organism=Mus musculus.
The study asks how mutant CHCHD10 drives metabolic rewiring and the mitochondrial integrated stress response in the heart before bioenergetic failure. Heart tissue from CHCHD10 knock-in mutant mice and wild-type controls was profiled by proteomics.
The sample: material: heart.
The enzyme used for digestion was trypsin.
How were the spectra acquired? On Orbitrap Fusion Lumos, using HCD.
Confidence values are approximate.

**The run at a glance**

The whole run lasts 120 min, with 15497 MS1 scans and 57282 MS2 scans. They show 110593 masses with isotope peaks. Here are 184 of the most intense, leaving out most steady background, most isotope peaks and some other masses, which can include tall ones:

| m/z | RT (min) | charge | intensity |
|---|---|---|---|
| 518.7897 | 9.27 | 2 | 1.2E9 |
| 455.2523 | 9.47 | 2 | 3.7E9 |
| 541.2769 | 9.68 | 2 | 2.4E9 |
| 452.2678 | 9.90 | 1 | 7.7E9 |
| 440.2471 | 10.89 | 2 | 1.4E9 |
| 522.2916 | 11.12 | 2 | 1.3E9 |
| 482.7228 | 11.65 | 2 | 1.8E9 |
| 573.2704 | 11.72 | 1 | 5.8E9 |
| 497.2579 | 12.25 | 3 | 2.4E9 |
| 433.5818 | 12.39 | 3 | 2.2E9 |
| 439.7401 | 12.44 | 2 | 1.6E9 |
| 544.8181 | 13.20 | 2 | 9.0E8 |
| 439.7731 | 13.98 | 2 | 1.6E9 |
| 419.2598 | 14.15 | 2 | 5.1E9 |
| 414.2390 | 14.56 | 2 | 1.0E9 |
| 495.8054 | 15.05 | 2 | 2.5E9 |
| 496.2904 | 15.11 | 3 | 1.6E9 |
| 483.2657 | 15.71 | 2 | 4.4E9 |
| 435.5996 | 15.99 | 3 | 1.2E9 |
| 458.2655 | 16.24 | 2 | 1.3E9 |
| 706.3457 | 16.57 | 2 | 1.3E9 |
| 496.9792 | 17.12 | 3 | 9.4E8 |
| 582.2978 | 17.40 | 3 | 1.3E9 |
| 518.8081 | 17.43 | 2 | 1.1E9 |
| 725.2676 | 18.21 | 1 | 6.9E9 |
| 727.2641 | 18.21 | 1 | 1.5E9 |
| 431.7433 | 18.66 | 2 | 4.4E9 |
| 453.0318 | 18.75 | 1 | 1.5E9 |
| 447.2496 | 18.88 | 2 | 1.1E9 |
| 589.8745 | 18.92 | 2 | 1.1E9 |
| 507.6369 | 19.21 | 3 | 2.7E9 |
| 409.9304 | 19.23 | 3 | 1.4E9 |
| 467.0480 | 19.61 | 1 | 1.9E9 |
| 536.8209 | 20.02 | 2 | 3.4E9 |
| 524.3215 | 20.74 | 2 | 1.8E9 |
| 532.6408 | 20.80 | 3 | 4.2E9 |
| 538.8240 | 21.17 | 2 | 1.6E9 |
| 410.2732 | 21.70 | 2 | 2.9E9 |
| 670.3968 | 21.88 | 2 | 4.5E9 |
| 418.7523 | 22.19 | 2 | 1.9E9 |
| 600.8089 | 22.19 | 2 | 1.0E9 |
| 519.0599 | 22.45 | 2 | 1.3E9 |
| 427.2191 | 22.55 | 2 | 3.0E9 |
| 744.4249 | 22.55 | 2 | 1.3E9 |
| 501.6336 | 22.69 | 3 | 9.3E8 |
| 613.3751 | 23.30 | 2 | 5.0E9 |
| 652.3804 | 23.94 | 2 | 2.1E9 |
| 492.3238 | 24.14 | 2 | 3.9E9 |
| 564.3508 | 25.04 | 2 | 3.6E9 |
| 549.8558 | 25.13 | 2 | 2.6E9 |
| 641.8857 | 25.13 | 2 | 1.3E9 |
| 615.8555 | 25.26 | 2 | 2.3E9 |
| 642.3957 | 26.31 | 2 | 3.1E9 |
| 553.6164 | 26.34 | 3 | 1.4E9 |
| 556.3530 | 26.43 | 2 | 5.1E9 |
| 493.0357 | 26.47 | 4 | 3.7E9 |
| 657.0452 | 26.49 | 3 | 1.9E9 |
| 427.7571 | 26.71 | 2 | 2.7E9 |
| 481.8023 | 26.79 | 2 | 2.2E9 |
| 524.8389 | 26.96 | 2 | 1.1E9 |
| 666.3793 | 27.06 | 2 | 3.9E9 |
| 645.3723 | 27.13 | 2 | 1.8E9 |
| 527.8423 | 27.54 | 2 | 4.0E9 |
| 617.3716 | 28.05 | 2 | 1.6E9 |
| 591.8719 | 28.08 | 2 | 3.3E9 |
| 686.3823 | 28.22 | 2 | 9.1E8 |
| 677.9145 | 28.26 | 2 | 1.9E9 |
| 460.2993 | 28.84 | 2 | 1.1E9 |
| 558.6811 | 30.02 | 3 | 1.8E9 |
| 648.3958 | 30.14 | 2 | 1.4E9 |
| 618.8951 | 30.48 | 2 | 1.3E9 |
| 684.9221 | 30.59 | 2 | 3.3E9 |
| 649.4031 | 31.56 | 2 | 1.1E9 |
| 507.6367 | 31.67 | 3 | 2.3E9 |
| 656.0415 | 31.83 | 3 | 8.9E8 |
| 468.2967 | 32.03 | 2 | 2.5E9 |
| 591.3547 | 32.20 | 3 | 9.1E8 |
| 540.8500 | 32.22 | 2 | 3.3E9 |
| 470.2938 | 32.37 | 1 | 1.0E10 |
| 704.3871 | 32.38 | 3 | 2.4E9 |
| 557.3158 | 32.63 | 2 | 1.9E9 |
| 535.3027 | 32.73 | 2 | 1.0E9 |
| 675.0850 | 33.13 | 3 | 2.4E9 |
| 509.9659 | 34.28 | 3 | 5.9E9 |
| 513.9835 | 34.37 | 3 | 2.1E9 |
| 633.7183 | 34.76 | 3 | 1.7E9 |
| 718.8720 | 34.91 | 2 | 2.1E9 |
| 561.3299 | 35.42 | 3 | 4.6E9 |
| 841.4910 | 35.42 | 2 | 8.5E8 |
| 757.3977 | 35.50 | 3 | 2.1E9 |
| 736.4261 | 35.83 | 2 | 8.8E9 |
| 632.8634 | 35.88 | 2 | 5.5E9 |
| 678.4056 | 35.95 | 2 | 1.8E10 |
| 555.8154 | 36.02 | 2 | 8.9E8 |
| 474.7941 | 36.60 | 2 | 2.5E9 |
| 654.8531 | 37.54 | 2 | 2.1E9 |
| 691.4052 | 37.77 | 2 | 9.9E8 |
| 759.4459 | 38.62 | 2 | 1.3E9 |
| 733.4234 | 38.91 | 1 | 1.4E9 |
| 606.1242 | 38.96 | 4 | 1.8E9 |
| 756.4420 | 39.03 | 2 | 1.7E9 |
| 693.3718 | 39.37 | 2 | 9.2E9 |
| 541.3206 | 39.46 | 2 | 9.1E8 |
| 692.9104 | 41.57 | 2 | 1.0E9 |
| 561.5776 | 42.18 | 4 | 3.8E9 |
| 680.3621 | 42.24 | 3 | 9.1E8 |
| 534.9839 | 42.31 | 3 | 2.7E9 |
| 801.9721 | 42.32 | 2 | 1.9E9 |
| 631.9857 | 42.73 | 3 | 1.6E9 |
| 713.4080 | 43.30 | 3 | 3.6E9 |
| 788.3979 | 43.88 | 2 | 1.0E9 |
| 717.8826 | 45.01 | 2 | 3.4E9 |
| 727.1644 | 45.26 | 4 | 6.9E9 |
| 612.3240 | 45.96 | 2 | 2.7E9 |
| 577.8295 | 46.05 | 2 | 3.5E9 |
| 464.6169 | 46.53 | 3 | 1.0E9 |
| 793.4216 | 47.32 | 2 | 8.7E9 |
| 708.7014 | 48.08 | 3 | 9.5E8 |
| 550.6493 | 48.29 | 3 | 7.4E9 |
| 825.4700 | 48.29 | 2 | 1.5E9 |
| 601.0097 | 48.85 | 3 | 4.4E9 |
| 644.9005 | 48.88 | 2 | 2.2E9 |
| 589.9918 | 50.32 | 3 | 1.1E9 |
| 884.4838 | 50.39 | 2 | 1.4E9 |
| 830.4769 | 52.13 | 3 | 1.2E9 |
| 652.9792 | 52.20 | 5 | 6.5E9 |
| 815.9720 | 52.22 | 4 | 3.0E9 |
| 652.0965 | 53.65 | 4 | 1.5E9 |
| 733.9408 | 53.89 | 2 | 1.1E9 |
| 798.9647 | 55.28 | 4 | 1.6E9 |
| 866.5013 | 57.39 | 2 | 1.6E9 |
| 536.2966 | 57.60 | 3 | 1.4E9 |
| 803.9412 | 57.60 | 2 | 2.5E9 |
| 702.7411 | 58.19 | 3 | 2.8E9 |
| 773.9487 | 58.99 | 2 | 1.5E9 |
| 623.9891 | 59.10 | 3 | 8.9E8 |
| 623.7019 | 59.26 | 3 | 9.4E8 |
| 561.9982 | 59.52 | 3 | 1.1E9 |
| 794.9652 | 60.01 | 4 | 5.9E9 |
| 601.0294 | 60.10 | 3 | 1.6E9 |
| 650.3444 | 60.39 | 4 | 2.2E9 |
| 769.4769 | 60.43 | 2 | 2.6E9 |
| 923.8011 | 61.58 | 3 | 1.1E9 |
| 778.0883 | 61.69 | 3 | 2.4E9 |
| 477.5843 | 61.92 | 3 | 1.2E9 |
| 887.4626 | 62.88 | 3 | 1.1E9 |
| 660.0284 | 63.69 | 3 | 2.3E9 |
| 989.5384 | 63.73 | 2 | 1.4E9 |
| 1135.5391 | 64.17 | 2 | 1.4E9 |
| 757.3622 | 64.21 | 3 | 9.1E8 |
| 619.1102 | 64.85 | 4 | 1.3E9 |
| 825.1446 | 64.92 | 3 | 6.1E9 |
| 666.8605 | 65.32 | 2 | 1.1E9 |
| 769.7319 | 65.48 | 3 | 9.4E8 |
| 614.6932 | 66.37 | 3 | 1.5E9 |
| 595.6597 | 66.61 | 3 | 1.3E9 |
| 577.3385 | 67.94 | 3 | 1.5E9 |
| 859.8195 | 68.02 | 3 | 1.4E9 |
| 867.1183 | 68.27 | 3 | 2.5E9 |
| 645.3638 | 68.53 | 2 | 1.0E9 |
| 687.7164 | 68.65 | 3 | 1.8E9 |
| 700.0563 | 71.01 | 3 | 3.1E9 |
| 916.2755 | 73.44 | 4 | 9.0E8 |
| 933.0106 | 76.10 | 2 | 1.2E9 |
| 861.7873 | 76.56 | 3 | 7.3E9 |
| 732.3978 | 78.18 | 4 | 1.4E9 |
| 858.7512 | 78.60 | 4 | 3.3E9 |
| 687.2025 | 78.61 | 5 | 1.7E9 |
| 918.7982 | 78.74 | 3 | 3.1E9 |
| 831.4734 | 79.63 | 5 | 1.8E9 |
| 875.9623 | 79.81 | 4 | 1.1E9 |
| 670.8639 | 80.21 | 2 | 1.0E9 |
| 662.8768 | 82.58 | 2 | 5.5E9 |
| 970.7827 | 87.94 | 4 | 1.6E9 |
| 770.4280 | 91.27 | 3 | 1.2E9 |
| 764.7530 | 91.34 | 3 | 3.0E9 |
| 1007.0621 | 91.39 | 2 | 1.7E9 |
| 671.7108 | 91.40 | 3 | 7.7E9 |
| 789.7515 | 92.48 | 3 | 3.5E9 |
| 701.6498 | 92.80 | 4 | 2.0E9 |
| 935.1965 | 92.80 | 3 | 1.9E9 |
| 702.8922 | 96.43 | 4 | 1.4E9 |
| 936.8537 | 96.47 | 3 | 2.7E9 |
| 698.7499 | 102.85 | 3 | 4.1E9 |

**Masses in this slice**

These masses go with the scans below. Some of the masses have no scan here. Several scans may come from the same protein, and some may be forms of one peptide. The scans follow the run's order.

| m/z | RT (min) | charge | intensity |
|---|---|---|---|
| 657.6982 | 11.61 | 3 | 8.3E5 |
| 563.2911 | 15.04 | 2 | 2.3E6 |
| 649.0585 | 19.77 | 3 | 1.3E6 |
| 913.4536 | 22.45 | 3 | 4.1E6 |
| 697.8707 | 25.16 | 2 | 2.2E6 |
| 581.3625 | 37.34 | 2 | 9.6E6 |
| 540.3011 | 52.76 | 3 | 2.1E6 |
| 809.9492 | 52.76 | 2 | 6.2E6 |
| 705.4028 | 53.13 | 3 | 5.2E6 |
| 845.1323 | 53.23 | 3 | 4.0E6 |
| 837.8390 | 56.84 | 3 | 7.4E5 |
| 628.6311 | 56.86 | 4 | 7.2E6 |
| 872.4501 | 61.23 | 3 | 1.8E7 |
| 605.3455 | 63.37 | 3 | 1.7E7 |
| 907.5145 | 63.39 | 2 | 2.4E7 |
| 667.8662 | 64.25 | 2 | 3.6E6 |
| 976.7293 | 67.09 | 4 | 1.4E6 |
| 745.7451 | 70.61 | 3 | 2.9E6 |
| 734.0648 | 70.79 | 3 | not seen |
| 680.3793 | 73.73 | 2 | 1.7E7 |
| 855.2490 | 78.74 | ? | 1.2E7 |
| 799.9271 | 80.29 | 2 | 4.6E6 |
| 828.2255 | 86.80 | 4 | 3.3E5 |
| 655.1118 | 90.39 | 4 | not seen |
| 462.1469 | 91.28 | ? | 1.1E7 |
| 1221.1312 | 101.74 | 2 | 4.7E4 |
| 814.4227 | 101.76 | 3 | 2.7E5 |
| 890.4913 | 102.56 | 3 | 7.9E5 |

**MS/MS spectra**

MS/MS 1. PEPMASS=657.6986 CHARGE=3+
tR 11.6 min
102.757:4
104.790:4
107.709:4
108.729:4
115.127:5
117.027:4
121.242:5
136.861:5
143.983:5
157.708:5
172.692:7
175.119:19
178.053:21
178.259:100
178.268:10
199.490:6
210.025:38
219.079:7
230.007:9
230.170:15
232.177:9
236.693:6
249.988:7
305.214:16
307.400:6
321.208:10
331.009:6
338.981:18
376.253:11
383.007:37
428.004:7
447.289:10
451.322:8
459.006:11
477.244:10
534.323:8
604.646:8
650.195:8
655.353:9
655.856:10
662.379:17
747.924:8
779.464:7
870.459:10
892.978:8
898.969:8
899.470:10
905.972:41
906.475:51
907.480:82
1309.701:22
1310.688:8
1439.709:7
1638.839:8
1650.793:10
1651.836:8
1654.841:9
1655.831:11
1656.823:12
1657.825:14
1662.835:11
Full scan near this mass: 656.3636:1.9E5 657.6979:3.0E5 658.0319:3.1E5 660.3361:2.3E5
Matches:
1. [TMTpro]-AASQPSK[TMTpro]SEQSSR	highly likely, 90%
From: Treacle protein (Tcof1, O08784)
Peak identities:
ion	m/z
y1	175.119
intact tag	305.214
b1	376.253
b2	447.289
y4	477.244
b3	534.323
y9++	655.353
y9++ iso1	655.856
b4	662.379
b9++	747.924
y9	1309.701

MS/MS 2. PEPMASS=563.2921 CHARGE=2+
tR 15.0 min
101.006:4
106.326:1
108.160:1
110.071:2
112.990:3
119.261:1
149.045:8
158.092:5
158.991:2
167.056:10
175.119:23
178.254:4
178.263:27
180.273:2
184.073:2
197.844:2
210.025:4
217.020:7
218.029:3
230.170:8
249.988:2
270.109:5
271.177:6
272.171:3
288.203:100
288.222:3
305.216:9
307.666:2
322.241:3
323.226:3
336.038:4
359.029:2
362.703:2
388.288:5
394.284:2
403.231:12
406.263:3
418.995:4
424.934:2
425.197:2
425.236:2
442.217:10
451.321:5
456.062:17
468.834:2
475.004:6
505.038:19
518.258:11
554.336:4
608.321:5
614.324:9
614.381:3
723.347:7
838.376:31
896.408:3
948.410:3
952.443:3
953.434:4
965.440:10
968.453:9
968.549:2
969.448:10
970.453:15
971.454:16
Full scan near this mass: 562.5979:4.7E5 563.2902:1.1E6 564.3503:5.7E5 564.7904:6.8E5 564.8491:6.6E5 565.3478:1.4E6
Matches:
1. [TMTpro]-TSDDDLR	almost certain, 98%
From: Myotubularin (Mtm1, Q9Z2C5)
Peak identities:
ion	m/z
y1-NH3	158.092
y1	175.119
y2-NH3	271.177
y2	288.203
intact tag	305.216
y3	403.231
b1	406.263
y4	518.258
b3	608.321
b4	723.347
b5	838.376

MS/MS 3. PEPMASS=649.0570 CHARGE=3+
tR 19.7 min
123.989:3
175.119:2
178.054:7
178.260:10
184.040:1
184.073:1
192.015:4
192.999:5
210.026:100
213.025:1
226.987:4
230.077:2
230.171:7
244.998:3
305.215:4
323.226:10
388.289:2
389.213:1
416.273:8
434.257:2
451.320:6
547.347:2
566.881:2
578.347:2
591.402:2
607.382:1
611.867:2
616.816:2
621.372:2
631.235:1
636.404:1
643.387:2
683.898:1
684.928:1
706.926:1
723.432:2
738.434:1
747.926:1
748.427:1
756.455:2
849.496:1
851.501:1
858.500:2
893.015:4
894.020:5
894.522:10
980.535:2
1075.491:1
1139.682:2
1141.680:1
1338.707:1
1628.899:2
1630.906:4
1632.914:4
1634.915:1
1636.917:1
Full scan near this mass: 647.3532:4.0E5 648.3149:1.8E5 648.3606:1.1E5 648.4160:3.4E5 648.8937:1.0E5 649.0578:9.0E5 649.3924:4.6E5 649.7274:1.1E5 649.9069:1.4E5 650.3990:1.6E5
Matches:
1. [TMTpro]-EVK[TMTpro]EQSGQK[TMTpro]	highly likely, 90%
From: Treacle protein (Tcof1, O08784)
Peak identities:
ion	m/z
intact tag	305.215
b1	434.257
y1	451.320
b5++	611.867
y3	636.404
prec-NH3+++	643.387
b7++	683.898
y7++	706.926
y4	723.432
b8++	747.926
b8++ iso1	748.427
y8++	756.455
y5	851.501
y6	980.535

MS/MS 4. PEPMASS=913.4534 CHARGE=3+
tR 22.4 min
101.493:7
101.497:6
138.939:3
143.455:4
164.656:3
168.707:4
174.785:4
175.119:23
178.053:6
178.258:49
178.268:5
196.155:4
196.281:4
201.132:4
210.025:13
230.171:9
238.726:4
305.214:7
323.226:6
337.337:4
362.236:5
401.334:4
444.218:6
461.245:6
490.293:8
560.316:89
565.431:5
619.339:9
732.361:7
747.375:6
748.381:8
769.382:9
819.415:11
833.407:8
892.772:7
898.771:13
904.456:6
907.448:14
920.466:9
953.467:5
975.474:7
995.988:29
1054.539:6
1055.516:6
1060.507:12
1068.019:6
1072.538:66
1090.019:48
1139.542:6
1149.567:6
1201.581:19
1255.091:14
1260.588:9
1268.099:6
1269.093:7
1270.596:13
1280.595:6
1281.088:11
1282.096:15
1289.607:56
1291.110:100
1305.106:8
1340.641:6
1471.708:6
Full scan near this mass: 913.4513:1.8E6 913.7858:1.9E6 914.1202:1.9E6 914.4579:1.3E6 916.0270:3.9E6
Matches:
1. [TMTpro]-GQEEATQTTMREPAATGDVQGTR	almost certain, 99%
From: Xin actin-binding repeat-containing protein 1 (Xirp1, O70373)
Peak identities:
ion	m/z
y1	175.119
intact tag	305.214
b1	362.236
y4-NH3	444.218
y4	461.245
b2	490.293
y5	560.316
b3	619.339
y7	732.361
b4	748.381
b11++	769.382
b5	819.415
y8	833.407
y9	904.456
prec-H2O+++	907.448
b6	920.466
b15++	953.467
y10	975.474
y19++	995.988
y11-H2O	1054.539
y11-NH3	1055.516
y20++	1060.507
y11	1072.538
b18++	1090.019
b19++	1139.542
b8	1149.567
y12	1201.581
y13-NH3	1340.641
y14-NH3	1471.708

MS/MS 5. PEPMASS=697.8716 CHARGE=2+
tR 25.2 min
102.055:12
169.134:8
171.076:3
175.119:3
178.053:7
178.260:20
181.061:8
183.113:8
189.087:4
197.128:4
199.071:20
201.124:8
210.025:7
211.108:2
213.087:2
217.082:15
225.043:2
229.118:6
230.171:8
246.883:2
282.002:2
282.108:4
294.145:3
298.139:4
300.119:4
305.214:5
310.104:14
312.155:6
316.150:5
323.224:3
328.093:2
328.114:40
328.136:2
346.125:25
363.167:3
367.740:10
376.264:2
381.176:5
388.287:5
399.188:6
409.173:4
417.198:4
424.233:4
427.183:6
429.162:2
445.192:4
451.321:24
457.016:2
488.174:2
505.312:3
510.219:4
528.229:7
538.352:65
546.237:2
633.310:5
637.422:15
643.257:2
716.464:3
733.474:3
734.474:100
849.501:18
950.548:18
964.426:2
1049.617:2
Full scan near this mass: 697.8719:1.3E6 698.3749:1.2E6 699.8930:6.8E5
Matches:
1. ESEVTDPVSK[TMTpro]	almost certain, 99%
From: Xin actin-binding repeat-containing protein 1 (Xirp1, O70373)
Peak identities:
ion	m/z
a1	102.055
internal-PV-CO	169.134
internal-VT-H2O	183.113
a2	189.087
internal-PV	197.128
b2-H2O	199.071
internal-VT	201.124
internal-EV-H2O	211.108
internal-DP	213.087
b2	217.082
internal-EV	229.118
internal-SEV-H2O	298.139
intact tag	305.214
internal-DPV	312.155
internal-SEV	316.150
b3-H2O	328.114
b3	346.125
internal-DPVS	399.188
a4	417.198
b4-H2O	427.183
b4	445.192
y1	451.321
b5-H2O	528.229
y2	538.352
b5	546.237
y3	637.422
b6-H2O	643.257
y4-H2O	716.464
y4	734.474
y5	849.501
y6	950.548
y7	1049.617

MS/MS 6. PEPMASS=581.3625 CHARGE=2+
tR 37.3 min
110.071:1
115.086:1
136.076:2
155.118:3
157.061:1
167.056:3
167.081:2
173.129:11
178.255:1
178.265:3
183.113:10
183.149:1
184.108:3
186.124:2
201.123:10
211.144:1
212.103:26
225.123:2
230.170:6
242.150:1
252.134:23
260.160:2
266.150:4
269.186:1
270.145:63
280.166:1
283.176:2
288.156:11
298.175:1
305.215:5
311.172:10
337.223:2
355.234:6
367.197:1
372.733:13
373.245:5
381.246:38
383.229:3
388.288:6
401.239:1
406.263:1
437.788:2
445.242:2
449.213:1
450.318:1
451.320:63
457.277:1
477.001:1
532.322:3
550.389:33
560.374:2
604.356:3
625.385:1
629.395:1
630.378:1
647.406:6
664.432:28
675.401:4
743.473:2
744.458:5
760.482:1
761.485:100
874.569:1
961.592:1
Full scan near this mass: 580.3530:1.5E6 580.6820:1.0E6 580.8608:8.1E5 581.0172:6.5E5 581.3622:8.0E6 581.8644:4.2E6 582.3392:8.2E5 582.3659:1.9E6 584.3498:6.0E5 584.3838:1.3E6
Matches:
1. ISSLPNVK[TMTpro]	almost certain, 99%
From: Glutathione S-transferase A1 (Gsta1, P13745) (or a close relative)
Peak identities:
ion	m/z
a2	173.129
b2-H2O	183.113
internal-LP-CO	183.149
internal-PN-CO	184.108
b2	201.123
internal-LP	211.144
internal-PN	212.103
a3	260.160
b3-H2O	270.145
internal-SLP-H2O	280.166
b3	288.156
internal-SLP	298.175
intact tag	305.215
internal-PNV	311.172
y4-NH3++	372.733
a4	373.245
y4++	381.246
b4-H2O	383.229
b4	401.239
y5++	437.788
y1	451.320
y2	550.389
y3-NH3	647.406
y3	664.432
y4-H2O	743.473
y4-NH3	744.458
y4	761.485
y5	874.569
y6	961.592

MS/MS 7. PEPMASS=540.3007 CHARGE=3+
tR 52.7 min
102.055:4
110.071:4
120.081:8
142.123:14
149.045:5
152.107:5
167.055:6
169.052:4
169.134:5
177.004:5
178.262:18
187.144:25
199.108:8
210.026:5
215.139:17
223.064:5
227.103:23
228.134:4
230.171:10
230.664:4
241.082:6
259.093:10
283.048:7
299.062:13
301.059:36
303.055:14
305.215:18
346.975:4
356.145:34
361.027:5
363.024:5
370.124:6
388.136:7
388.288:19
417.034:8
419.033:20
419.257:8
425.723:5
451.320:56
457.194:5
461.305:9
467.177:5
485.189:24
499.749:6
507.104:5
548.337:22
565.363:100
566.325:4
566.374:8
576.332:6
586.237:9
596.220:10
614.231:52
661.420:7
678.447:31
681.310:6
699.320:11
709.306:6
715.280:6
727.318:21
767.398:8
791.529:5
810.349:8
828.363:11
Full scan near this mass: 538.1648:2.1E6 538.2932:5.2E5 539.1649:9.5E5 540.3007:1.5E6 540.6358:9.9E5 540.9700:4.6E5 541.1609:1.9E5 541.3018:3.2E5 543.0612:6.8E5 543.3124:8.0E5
Matches:
1. LTPEEEEILNK[TMTpro]	almost certain, 99%
From: Small ribosomal subunit protein eS8 (Rps8, P62242)
Peak identities:
ion	m/z
immonium E	102.055
a2	187.144
b2	215.139
intact tag	305.215
internal-PEE	356.145
internal-EEE-H2O	370.124
internal-EEE	388.136
y1	451.320
internal-TPEE	457.194
internal-PEEE	485.189
y2-NH3	548.337
y2	565.363
internal-PEEEE	614.231
y3-NH3	661.420
y3	678.447
b6-H2O	681.310
b6	699.320
internal-PEEEEI	727.318
y4	791.529
b7-H2O	810.349
b7	828.363

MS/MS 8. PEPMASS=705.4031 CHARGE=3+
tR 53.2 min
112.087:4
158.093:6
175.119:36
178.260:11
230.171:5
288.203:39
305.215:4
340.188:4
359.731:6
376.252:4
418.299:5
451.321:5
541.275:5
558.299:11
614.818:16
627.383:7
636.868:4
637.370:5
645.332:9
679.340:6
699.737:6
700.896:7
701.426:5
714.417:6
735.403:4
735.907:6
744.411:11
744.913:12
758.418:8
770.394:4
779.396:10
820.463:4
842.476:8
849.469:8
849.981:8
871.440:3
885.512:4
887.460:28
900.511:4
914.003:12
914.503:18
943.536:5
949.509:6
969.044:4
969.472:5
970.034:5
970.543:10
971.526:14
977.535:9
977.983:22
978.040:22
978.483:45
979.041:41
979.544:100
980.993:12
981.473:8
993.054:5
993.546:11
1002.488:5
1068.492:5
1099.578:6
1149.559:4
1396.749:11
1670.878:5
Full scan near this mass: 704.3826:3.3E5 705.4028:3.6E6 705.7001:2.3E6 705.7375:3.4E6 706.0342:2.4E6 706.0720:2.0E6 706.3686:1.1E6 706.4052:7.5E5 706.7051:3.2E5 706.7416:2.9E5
Matches:
1. [TMTpro]-LGSRPSIQEQSPLELR	almost certain, 99%
From: Xin actin-binding repeat-containing protein 1 (Xirp1, O70373)
Peak identities:
ion	m/z
immonium R-NH3	112.087
y1-NH3	158.093
y1	175.119
y2	288.203
intact tag	305.215
internal-PLE	340.188
b4++	359.731
b1	418.299
y5	627.383
b9++	636.868
b9++ iso1	637.370
b10++	700.896
b4-NH3	701.426
y6	714.417
b11-H2O++	735.403
b11-H2O++ iso1	735.907
b11++	744.411
b11++ iso1	744.913
y7	842.476
b6-NH3	885.512
b14++	914.003
b14++ iso1	914.503
b15++	970.543
y8	971.526
y9	1099.578
y12	1396.749
Probably co-isolated: [TMTpro]-AFTGREFDELSPSAQR (3+), giving y5 558.299, y6 645.332, y7 758.418, y8 887.460, y9 1002.488, y10 1149.559

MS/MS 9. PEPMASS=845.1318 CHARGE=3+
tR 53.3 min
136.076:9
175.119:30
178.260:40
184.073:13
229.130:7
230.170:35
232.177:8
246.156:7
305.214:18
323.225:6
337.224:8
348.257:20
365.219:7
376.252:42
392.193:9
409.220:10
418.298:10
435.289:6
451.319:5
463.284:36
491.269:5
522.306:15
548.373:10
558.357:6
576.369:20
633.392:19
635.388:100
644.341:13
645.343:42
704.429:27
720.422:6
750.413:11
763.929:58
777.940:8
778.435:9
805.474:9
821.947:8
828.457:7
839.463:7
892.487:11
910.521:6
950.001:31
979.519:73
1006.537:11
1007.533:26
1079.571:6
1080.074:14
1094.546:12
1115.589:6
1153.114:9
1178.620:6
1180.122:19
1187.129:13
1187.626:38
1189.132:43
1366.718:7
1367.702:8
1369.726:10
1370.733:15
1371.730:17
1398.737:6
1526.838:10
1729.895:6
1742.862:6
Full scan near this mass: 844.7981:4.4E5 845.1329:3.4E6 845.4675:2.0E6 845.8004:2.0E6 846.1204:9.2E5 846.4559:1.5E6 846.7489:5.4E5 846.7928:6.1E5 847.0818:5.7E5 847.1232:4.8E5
Matches:
1. [TMTpro]-ASIGATSN[Deamidated]K[TMTpro]DTQDILYAR	almost certain, 99%
From: Citramalyl-CoA lyase, mitochondrial (Clybl, Q8R4N0)
Peak identities:
ion	m/z
immonium Y	136.076
y1	175.119
y2-NH3	229.130
y2	246.156
intact tag	305.214
a1	348.257
b1	376.252
y3-NH3	392.193
y3	409.220
a2	435.289
b2	463.284
y4	522.306
a3	548.373
b3-H2O	558.357
b3	576.369
b4	633.392
y5	635.388
b5	704.429
b9++	720.422
y6	750.413
y10++	763.929
b10++	777.940
b10++ iso1	778.435
b6	805.474
b11++	828.457
prec-NH3+++	839.463
b12++	892.487
b13++	950.001
y8	979.519
b14++	1006.537
b8	1007.533
y17++	1079.571
y17++ iso1	1080.074
y9	1094.546
y10	1526.838

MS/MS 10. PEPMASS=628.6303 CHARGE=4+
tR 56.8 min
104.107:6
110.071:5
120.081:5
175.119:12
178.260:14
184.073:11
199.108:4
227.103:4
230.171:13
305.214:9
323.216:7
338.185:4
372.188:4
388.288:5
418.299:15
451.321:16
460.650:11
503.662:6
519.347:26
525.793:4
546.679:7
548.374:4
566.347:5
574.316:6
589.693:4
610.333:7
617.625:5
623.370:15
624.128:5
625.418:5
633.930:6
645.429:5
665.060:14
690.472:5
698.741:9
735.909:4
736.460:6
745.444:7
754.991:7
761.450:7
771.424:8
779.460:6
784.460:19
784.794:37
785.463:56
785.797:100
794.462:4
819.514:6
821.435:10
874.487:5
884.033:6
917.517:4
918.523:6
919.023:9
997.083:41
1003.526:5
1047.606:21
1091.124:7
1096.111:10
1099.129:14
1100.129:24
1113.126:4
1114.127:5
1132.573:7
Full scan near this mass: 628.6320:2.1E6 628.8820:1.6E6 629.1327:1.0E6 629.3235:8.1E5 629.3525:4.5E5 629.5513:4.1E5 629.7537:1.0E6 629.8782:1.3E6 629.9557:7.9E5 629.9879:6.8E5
Matches:
1. [TMTpro]-LTPEEEEILNK[TMTpro]K[TMTpro]R	almost certain, 99%
From: Small ribosomal subunit protein eS8 (Rps8, P62242)
Peak identities:
ion	m/z
y1	175.119
intact tag	305.214
b1	418.299
y6+++	460.650
y7+++	503.662
b2	519.347
y8+++	546.679
y9+++	589.693
prec-H2O++++	624.128
y5-NH3++	625.418
y5++	633.930
y11+++	665.060
y6++	690.472
y12+++	698.741
b4	745.444
y7++	754.991
y8++	819.514
b5	874.487
y9++	884.033
y11++	997.083
b6	1003.526
y12++	1047.606
b7	1132.573

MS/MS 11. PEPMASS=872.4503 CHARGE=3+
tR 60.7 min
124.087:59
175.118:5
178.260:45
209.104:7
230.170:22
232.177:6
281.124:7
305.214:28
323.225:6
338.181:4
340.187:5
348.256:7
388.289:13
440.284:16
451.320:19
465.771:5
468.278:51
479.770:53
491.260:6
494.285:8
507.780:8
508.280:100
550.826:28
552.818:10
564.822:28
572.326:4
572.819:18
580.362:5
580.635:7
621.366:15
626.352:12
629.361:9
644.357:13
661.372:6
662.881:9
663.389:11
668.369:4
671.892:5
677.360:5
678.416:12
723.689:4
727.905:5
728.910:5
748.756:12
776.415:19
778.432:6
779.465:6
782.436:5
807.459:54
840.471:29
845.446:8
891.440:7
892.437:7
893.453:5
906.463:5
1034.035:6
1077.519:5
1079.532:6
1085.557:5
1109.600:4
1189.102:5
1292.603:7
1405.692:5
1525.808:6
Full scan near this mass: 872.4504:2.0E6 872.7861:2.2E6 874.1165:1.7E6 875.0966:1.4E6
Matches: unidentified

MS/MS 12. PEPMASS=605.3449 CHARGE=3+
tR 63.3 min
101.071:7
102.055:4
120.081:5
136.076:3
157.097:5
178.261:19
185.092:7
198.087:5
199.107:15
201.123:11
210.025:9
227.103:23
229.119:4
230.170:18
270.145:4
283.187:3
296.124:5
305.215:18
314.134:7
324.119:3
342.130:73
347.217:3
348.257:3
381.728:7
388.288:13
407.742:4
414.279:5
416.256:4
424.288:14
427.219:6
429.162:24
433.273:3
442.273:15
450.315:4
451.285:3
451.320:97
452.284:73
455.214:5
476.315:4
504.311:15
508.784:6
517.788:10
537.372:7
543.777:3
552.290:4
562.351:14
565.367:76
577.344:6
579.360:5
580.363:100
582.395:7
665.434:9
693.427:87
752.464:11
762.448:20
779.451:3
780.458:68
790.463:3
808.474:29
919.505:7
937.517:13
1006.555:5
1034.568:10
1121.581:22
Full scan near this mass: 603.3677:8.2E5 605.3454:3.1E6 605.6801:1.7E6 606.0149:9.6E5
Matches:
1. [TMTpro]-FIQSPEDLEK[TMTpro]	almost certain, 99%
From: Glutathione S-transferase A1 (Gsta1, P13745) (or a close relative)
Peak identities:
ion	m/z
immonium Q	101.071
immonium E	102.055
immonium F	120.081
internal-SP-CO	157.097
internal-SP	185.092
internal-PE-CO	199.107
internal-DL-CO	201.123
internal-PE	227.103
internal-DL	229.119
internal-SPE-H2O	296.124
intact tag	305.215
internal-SPE	314.134
internal-PED-H2O	324.119
internal-PED	342.130
a1	424.288
internal-SPED	429.162
y1	451.320
b1	452.284
internal-PEDL	455.214
y6-H2O++	508.784
y6++	517.788
a2	537.372
y2-H2O	562.351
b2	565.367
y2	580.363
a3	665.434
b3	693.427
a4	752.464
b4-H2O	762.448
b4	780.458
y4-H2O	790.463
y4	808.474
y5-H2O	919.505
y5	937.517
b6	1006.555
y6	1034.568
b7	1121.581

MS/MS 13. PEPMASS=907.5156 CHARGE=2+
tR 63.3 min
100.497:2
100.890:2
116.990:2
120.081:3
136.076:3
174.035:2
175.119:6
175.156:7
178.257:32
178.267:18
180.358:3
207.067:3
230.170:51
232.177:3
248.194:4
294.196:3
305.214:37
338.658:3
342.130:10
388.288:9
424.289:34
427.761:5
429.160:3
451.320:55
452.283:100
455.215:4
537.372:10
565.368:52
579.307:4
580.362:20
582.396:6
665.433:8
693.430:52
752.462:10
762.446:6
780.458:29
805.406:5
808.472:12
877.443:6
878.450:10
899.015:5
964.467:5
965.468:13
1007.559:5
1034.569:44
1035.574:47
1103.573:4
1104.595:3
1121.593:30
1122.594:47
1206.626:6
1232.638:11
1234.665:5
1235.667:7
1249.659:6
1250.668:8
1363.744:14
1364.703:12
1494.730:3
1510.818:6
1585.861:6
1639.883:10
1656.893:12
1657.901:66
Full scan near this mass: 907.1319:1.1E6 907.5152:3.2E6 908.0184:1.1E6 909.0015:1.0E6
The same neutral mass as scan 12, in a different charge state and at about the same time. Recurring here: scan 12's b1, b2, b3, b4, y1, y2, y4 and y6.
Matches:
1. [TMTpro]-FIQSPEDLEK[TMTpro]	almost certain, 99%
From: Glutathione S-transferase A1 (Gsta1, P13745) (or a close relative)
Peak identities:
ion	m/z
immonium F	120.081
intact tag	305.214
internal-PED	342.130
a1	424.289
internal-SPED	429.160
y1	451.320
b1	452.283
internal-PEDL	455.215
a2	537.372
b2	565.368
y2	580.362
a3	665.433
b3	693.430
a4	752.462
b4-H2O	762.446
b4	780.458
y4	808.472
y6	1034.569
y6 iso1	1035.574
b7-H2O	1103.573
y8-NH3	1232.638
b8	1234.665
b8 iso1	1235.667
y8	1249.659
y8 iso1	1250.668

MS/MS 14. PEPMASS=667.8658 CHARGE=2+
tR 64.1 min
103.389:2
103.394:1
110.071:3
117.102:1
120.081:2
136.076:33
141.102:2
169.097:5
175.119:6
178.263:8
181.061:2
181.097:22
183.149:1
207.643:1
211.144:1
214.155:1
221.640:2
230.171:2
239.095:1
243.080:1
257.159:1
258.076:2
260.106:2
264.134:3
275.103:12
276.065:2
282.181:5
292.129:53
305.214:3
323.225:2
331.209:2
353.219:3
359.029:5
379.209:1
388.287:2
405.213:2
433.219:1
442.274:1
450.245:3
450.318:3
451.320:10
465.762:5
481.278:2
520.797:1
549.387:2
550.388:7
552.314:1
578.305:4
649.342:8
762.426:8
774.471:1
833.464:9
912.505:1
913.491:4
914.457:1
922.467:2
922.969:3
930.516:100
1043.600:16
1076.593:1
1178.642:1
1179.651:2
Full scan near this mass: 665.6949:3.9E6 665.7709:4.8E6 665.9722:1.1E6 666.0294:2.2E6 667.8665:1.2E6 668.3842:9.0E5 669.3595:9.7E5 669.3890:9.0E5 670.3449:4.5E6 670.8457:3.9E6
Matches: none found

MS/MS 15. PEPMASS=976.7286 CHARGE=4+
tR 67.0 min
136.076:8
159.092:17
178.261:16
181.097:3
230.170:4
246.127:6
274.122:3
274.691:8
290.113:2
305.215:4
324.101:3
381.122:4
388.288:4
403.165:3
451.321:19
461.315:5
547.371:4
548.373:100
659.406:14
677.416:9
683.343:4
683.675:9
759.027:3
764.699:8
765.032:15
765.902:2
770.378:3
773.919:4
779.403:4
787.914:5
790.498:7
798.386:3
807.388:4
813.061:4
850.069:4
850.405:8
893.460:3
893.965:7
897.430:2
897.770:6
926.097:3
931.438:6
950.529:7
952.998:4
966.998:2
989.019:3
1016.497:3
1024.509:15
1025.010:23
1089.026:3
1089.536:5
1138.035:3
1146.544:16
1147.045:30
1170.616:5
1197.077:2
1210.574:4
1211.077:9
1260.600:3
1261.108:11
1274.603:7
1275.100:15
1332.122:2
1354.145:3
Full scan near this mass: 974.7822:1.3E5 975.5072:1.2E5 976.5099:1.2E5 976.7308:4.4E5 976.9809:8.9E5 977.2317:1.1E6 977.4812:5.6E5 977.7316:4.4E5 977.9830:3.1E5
Matches:
1. [TMTpro]-RPGSRPWC[Carbamidomethyl]ATTPNFDEDQQWGYC[Carbamidomethyl]LEPK[TMTpro]	almost certain, 99%
From: Coagulation factor XII (F12, Q80YC5)
Peak identities:
ion	m/z
immonium Y	136.076
immonium W	159.092
internal-C[Carbamidomethyl]L-CO	246.127
internal-C[Carbamidomethyl]L	274.122
y2++	274.691
intact tag	305.215
internal-YC[Carbamidomethyl]	324.101
internal-GYC[Carbamidomethyl]	381.122
internal-C[Carbamidomethyl]LE	403.165
y1	451.321
b1	461.315
y2	548.373
y3-H2O	659.406
y3	677.416
b15+++	683.343
b15+++ iso1	683.675
b17+++	764.699
b17+++ iso1	765.032
b11-NH3++	779.403
b11++	787.914
y4	790.498
b18+++	807.388
b19+++	850.069
b19+++ iso1	850.405
b13++	893.460
b13++ iso1	893.965
y5	950.529
b14++	966.998
b15++	1024.509
b15++ iso1	1025.010
b16++	1089.026
b16++ iso1	1089.536
b17-NH3++	1138.035
b17++	1146.544
b17++ iso1	1147.045
y7	1170.616
b18++	1210.574
b18++ iso1	1211.077
b19++	1274.603
b19++ iso1	1275.100

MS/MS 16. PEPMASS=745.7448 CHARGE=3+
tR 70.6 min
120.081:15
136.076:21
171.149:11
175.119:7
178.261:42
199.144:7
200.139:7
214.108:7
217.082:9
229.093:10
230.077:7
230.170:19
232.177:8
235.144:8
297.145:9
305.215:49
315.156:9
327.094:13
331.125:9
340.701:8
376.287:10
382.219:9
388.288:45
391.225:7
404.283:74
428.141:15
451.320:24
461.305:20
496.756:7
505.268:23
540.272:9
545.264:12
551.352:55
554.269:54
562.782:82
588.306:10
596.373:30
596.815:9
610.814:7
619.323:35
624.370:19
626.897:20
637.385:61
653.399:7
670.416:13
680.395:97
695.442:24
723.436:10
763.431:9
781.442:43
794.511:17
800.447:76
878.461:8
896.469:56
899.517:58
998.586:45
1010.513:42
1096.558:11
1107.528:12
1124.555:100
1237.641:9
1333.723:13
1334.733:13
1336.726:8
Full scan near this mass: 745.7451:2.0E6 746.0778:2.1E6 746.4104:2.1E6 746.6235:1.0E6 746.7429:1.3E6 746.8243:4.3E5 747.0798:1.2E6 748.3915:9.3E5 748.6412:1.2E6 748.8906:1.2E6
Matches:
1. [TMTpro]-VFETDNNIVVYK[TMTpro]GE	almost certain, 99%
From: 6-pyruvoyl tetrahydrobiopterin synthase (Pts, Q9R1Z7)
Peak identities:
ion	m/z
immonium F	120.081
immonium Y	136.076
internal-VV-CO	171.149
internal-VV	199.144
internal-TD	217.082
internal-NN	229.093
internal-DN	230.077
intact tag	305.215
internal-TDN	331.125
a1	376.287
b1	404.283
b2	551.352
internal-YK[TMTpro]	596.373
y3	637.385
internal-YK[TMTpro]G	653.399
b3	680.395
internal-VYK[TMTpro]	695.442
b4-H2O	763.431
b4	781.442
internal-VVYK[TMTpro]	794.511
y4	800.447
b5-H2O	878.461
b5	896.469
y5	899.517
y6	998.586
b6	1010.513
a7	1096.558
b7-NH3	1107.528
b7	1124.555
b8	1237.641

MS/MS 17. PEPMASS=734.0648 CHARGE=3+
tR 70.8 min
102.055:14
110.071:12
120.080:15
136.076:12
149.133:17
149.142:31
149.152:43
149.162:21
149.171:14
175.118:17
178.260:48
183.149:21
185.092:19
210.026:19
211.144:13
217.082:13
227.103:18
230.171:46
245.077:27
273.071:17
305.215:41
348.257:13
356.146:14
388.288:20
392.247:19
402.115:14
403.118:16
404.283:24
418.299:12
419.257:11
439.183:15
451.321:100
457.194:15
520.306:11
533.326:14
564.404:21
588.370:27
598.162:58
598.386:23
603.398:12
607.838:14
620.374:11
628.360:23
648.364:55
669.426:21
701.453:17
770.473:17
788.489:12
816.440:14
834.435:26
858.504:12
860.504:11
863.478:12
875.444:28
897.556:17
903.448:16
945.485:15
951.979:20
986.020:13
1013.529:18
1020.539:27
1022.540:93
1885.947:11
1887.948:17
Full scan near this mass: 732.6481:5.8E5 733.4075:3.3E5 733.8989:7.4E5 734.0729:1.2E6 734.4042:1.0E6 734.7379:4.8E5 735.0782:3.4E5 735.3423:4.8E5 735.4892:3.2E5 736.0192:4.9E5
Matches:
1. [TMTpro]-VEGPEEIRWFSDK[TMTpro]	highly likely, 90%
From: Citramalyl-CoA lyase, mitochondrial (Clybl, Q8R4N0)
Peak identities:
ion	m/z
immonium E	102.055
immonium F	120.080
intact tag	305.215
b1	404.283
y1	451.321
b2	533.326
b8++	607.838
y7++	628.360
b5	816.440
y11++	834.435
b12++	875.444
b6	945.485

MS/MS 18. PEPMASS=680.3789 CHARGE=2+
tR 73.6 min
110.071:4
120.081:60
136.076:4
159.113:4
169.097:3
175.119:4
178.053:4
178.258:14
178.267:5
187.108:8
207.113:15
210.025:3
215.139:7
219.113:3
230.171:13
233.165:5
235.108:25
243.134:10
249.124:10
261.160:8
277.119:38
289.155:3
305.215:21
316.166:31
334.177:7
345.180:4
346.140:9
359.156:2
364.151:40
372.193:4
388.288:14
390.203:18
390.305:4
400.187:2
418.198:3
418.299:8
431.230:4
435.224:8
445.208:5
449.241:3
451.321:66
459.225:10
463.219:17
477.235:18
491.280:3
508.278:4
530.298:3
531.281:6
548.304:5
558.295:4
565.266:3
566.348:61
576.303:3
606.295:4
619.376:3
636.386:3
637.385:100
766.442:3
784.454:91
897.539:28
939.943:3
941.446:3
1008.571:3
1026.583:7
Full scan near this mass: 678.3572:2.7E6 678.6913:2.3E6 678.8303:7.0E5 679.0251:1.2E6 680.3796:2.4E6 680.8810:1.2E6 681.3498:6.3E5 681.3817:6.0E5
Matches:
1. VSFELFADK[TMTpro]	almost certain, 99%
From: Peptidyl-prolyl cis-trans isomerase A (Ppia, P17742)
Peak identities:
ion	m/z
immonium F	120.081
a2	159.113
b2-H2O	169.097
b2	187.108
internal-SF-CO	207.113
internal-EL-CO	215.139
internal-FA	219.113
internal-LF-CO	233.165
internal-SF	235.108
internal-EL	243.134
internal-FE-CO	249.124
internal-LF	261.160
internal-FE	277.119
intact tag	305.215
b3-H2O	316.166
b3	334.177
internal-SFE-H2O	346.140
internal-SFE	364.151
internal-FEL-H2O	372.193
internal-FEL	390.203
a4	435.224
b4-H2O	445.208
y1	451.321
b4	463.219
internal-SFEL	477.235
b5-H2O	558.295
y2	566.348
b5	576.303
y3-H2O	619.376
y3	637.385
y4-H2O	766.442
y4	784.454
y5	897.539
y6-H2O	1008.571
y6	1026.583

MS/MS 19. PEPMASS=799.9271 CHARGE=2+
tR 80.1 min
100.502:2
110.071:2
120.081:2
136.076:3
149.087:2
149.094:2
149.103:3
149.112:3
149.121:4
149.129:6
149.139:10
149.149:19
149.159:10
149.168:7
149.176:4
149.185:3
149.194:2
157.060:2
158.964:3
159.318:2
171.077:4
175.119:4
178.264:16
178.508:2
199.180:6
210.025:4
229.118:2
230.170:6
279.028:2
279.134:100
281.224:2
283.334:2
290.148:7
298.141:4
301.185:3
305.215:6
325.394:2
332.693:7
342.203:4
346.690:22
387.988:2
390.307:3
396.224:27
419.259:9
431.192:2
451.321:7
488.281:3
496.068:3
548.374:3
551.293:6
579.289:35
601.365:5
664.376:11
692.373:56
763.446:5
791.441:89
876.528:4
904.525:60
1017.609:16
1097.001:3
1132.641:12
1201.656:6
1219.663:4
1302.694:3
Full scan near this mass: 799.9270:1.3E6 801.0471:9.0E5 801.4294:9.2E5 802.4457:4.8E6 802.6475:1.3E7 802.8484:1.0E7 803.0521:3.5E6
Matches:
1. [TMTpro]-NC[Carbamidomethyl]IVLIDSTPY	almost certain, 99%
From: Small ribosomal subunit protein eS8 (Rps8, P62242)
Peak identities:
ion	m/z
immonium Y	136.076
internal-ID	229.118
y2	279.134
intact tag	305.215
internal-LID	342.203
b1	419.259
a2	551.293
b2	579.289
a3	664.376
b3	692.373
a4	763.446
b4	791.441
a5	876.528
b5	904.525
b6	1017.609
b7	1132.641
b8-H2O	1201.656
b8	1219.663

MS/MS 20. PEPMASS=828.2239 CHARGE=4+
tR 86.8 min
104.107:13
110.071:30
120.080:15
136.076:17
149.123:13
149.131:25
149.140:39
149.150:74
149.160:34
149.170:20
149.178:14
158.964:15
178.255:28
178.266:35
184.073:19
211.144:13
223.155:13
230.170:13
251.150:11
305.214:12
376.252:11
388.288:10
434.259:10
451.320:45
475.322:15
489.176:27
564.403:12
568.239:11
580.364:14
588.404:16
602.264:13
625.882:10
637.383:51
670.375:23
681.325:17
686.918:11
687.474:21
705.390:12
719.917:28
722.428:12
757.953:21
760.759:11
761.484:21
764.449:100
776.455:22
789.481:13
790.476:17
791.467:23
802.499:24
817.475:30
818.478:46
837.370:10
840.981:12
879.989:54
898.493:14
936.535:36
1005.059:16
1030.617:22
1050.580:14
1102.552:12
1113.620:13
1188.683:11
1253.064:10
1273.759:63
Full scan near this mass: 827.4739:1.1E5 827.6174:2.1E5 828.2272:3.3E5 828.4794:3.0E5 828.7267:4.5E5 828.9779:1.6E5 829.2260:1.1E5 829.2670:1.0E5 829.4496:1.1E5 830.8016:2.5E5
Matches:
1. [TMTpro]-AVLVDLN[Deamidated]GTLHIEDAAVPGAQEALK[TMTpro]R	almost certain, 98%
From: Haloacid dehalogenase-like hydrolase domain-containing protein 2 (Hdhd2, Q3UGR5)
Peak identities:
ion	m/z
immonium H	110.071
intact tag	305.214
b1	376.252
b2	475.322
b3	588.404
y9++	637.383
y16+++	670.375
y10++	686.918
b4	687.474
b11++	719.917
y11++	722.428
y12++	757.953
y19+++	760.759
b12++	776.455
b5	802.499
b13++	840.981
y14++	879.989
b14++	898.493
y15++	936.535
y16++	1005.059
b7	1030.617
b9	1188.683
y9	1273.759

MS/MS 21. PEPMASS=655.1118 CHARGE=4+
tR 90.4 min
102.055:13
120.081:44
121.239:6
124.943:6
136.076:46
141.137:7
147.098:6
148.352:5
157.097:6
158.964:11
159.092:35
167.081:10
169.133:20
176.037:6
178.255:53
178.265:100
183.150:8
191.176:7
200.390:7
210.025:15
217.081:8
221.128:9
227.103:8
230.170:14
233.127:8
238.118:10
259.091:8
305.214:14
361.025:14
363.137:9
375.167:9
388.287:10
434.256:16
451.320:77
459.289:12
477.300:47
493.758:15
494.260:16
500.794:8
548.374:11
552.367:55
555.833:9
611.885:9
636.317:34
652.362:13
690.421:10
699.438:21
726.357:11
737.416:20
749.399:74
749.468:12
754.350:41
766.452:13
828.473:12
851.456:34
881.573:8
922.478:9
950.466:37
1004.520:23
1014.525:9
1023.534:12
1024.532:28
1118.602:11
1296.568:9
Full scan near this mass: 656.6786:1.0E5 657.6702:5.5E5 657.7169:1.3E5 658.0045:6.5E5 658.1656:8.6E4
Matches:
1. [TMTpro]-ESDLPSAILQTSGVSEFTK[TMTpro]	highly likely, 90%
From: Cell division cycle 5-like protein (Cdc5l, Q6A068)
Peak identities:
ion	m/z
immonium E	102.055
immonium F	120.081
intact tag	305.214
b1	434.256
y1	451.320
y2	552.367
b3	636.317
y3	699.438
b4	749.399
y4	828.473
b7	1004.520

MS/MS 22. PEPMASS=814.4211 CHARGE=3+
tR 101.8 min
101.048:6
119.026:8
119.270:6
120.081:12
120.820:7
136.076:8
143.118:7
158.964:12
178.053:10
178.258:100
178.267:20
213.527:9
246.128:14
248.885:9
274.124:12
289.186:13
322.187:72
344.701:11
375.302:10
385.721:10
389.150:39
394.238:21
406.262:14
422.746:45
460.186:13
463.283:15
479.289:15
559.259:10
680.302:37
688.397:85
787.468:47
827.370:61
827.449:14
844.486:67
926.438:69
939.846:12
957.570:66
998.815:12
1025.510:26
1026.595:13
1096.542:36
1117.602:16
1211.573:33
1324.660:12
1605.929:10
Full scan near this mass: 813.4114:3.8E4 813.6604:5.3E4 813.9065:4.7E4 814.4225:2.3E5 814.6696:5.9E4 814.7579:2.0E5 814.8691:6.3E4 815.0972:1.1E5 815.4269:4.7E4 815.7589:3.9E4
Matches:
1. [TMTpro]-TGPQVGLC[Carbamidomethyl]LDAVVFGGEDFR	almost certain, 99%
From: Citramalyl-CoA lyase, mitochondrial (Clybl, Q8R4N0)
Peak identities:
ion	m/z
immonium F	120.081
internal-LC[Carbamidomethyl]-CO	246.128
internal-LC[Carbamidomethyl]	274.124
y2	322.187
internal-C[Carbamidomethyl]LD	389.150
b1	406.262
internal-C[Carbamidomethyl]LDA	460.186
b2	463.283
y6	680.302
b4	688.397
b5	787.468
y7	827.370
b6	844.486
y8	926.438
b7	957.570
y9	1025.510
y10	1096.542
b8	1117.602
y11	1211.573
y12	1324.660

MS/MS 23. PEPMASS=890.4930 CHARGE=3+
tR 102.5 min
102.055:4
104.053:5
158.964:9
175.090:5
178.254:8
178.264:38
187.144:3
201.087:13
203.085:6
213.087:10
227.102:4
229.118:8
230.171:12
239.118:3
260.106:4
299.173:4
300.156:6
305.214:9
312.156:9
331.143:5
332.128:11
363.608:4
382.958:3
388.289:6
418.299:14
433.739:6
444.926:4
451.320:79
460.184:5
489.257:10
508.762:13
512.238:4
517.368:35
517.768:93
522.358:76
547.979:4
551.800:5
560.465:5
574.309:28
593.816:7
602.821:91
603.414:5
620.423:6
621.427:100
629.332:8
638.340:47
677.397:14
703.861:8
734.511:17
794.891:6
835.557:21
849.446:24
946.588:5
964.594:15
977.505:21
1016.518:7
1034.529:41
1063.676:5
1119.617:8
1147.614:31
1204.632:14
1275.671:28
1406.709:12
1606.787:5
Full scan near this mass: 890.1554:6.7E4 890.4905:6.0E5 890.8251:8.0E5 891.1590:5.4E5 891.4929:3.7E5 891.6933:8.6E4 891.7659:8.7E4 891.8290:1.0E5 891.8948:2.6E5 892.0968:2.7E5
Matches:
1. [TMTpro]-LVC[Carbamidomethyl]GDQGLGAMAEVETIVAK[TMTpro]	almost certain, 99%
From: Phosphopantothenoylcysteine decarboxylase (Ppcdc, Q8BZB2)
Peak identities:
ion	m/z
immonium E	102.055
immonium M	104.053
internal-AM-CO	175.090
internal-AE	201.087
internal-AM	203.085
internal-EV	229.118
internal-VC[Carbamidomethyl]	260.106
internal-QGL	299.173
internal-AEV	300.156
intact tag	305.214
internal-GAMA	331.143
internal-MAE	332.128
b1	418.299
y1	451.320
b2	517.368
y2	522.358
y3-H2O	603.414
y3	621.427
b3	677.397
y4	734.511
y5	835.557
b5	849.446
y6-H2O	946.588
y6	964.594
b6	977.505
b7-H2O	1016.518
b7	1034.529
y7	1063.676
a8	1119.617
b8	1147.614
b9	1204.632
b10	1275.671
b11	1406.709
b13	1606.787

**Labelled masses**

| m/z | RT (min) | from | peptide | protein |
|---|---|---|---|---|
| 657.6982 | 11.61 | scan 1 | [TMTpro]-AASQPSK[TMTpro]SEQSSR | Tcof1 |
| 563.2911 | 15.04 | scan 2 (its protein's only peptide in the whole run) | [TMTpro]-TSDDDLR | Mtm1 (rests on one peptide) |
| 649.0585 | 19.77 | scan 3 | [TMTpro]-EVK[TMTpro]EQSGQK[TMTpro] | Tcof1 |
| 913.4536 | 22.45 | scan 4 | [TMTpro]-GQEEATQTTMREPAATGDVQGTR | Xirp1 |
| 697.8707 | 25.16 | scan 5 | ESEVTDPVSK[TMTpro] | Xirp1 |
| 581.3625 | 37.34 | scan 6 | ISSLPNVK[TMTpro] | Gsta1 (or a close relative) |
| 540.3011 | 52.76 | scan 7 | LTPEEEEILNK[TMTpro] | Rps8 |
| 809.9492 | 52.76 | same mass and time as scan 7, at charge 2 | LTPEEEEILNK[TMTpro] | Rps8 |
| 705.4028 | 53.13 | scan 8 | [TMTpro]-LGSRPSIQEQSPLELR | Xirp1 |
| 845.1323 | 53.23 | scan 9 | [TMTpro]-ASIGATSN[Deamidated]K[TMTpro]DTQDILYAR | Clybl |
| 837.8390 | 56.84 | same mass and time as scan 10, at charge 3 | [TMTpro]-LTPEEEEILNK[TMTpro]K[TMTpro]R | Rps8 |
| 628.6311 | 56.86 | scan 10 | [TMTpro]-LTPEEEEILNK[TMTpro]K[TMTpro]R | Rps8 |
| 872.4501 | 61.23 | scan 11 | no label | - |
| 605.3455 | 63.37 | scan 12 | [TMTpro]-FIQSPEDLEK[TMTpro] | Gsta1 (or a close relative) |
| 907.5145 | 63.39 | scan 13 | [TMTpro]-FIQSPEDLEK[TMTpro] | Gsta1 (or a close relative) |
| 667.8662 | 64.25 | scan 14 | no label | - |
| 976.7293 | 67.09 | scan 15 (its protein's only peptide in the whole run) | [TMTpro]-RPGSRPWC[Carbamidomethyl]ATTPNFDEDQQWGYC[Carbamidomethyl]LEPK[TMTpro] | F12 (rests on one peptide) |
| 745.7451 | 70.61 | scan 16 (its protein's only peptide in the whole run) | [TMTpro]-VFETDNNIVVYK[TMTpro]GE | Pts (rests on one peptide) |
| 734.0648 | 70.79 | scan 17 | [TMTpro]-VEGPEEIRWFSDK[TMTpro] | Clybl |
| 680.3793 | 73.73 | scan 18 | VSFELFADK[TMTpro] | Ppia |
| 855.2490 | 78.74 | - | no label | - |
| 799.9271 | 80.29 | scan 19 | [TMTpro]-NC[Carbamidomethyl]IVLIDSTPY | Rps8 |
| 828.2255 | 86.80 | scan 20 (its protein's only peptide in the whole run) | [TMTpro]-AVLVDLN[Deamidated]GTLHIEDAAVPGAQEALK[TMTpro]R | Hdhd2 (rests on one peptide) |
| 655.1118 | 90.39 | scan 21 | [TMTpro]-ESDLPSAILQTSGVSEFTK[TMTpro] | Cdc5l |
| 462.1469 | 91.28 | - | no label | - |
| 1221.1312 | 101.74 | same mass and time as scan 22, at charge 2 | [TMTpro]-TGPQVGLC[Carbamidomethyl]LDAVVFGGEDFR | Clybl |
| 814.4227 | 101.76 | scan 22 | [TMTpro]-TGPQVGLC[Carbamidomethyl]LDAVVFGGEDFR | Clybl |
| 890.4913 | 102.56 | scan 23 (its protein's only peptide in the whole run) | [TMTpro]-LVC[Carbamidomethyl]GDQGLGAMAEVETIVAK[TMTpro] | Ppcdc (rests on one peptide) |

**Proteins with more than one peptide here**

- Scans 1 and 3: 2 peptides of Treacle protein (Tcof1, O08784). These scans cover residues 29-37 and 916-928 of its 1320 residues.
- Scans 4, 5 and 8: 3 peptides of Xin actin-binding repeat-containing protein 1 (Xirp1, O70373). These scans cover residues 170-192, 203-218 and 615-624 of its 1129 residues.
- Scans 6, 12 and 13: 2 peptides of Glutathione S-transferase A1 (Gsta1, P13745). These scans cover residues 34-43 and 188-195 of its 223 residues. Each could also come from a close relative.
- Scans 7, 10 and 19: 3 peptides of Small ribosomal subunit protein eS8 (Rps8, P62242). These scans cover residues 99-109 and 129-141 of its 208 residues.
- Scans 9, 17 and 22: 3 peptides of Citramalyl-CoA lyase, mitochondrial (Clybl, Q8R4N0). These scans cover residues 136-148 and 187-224 of its 338 residues.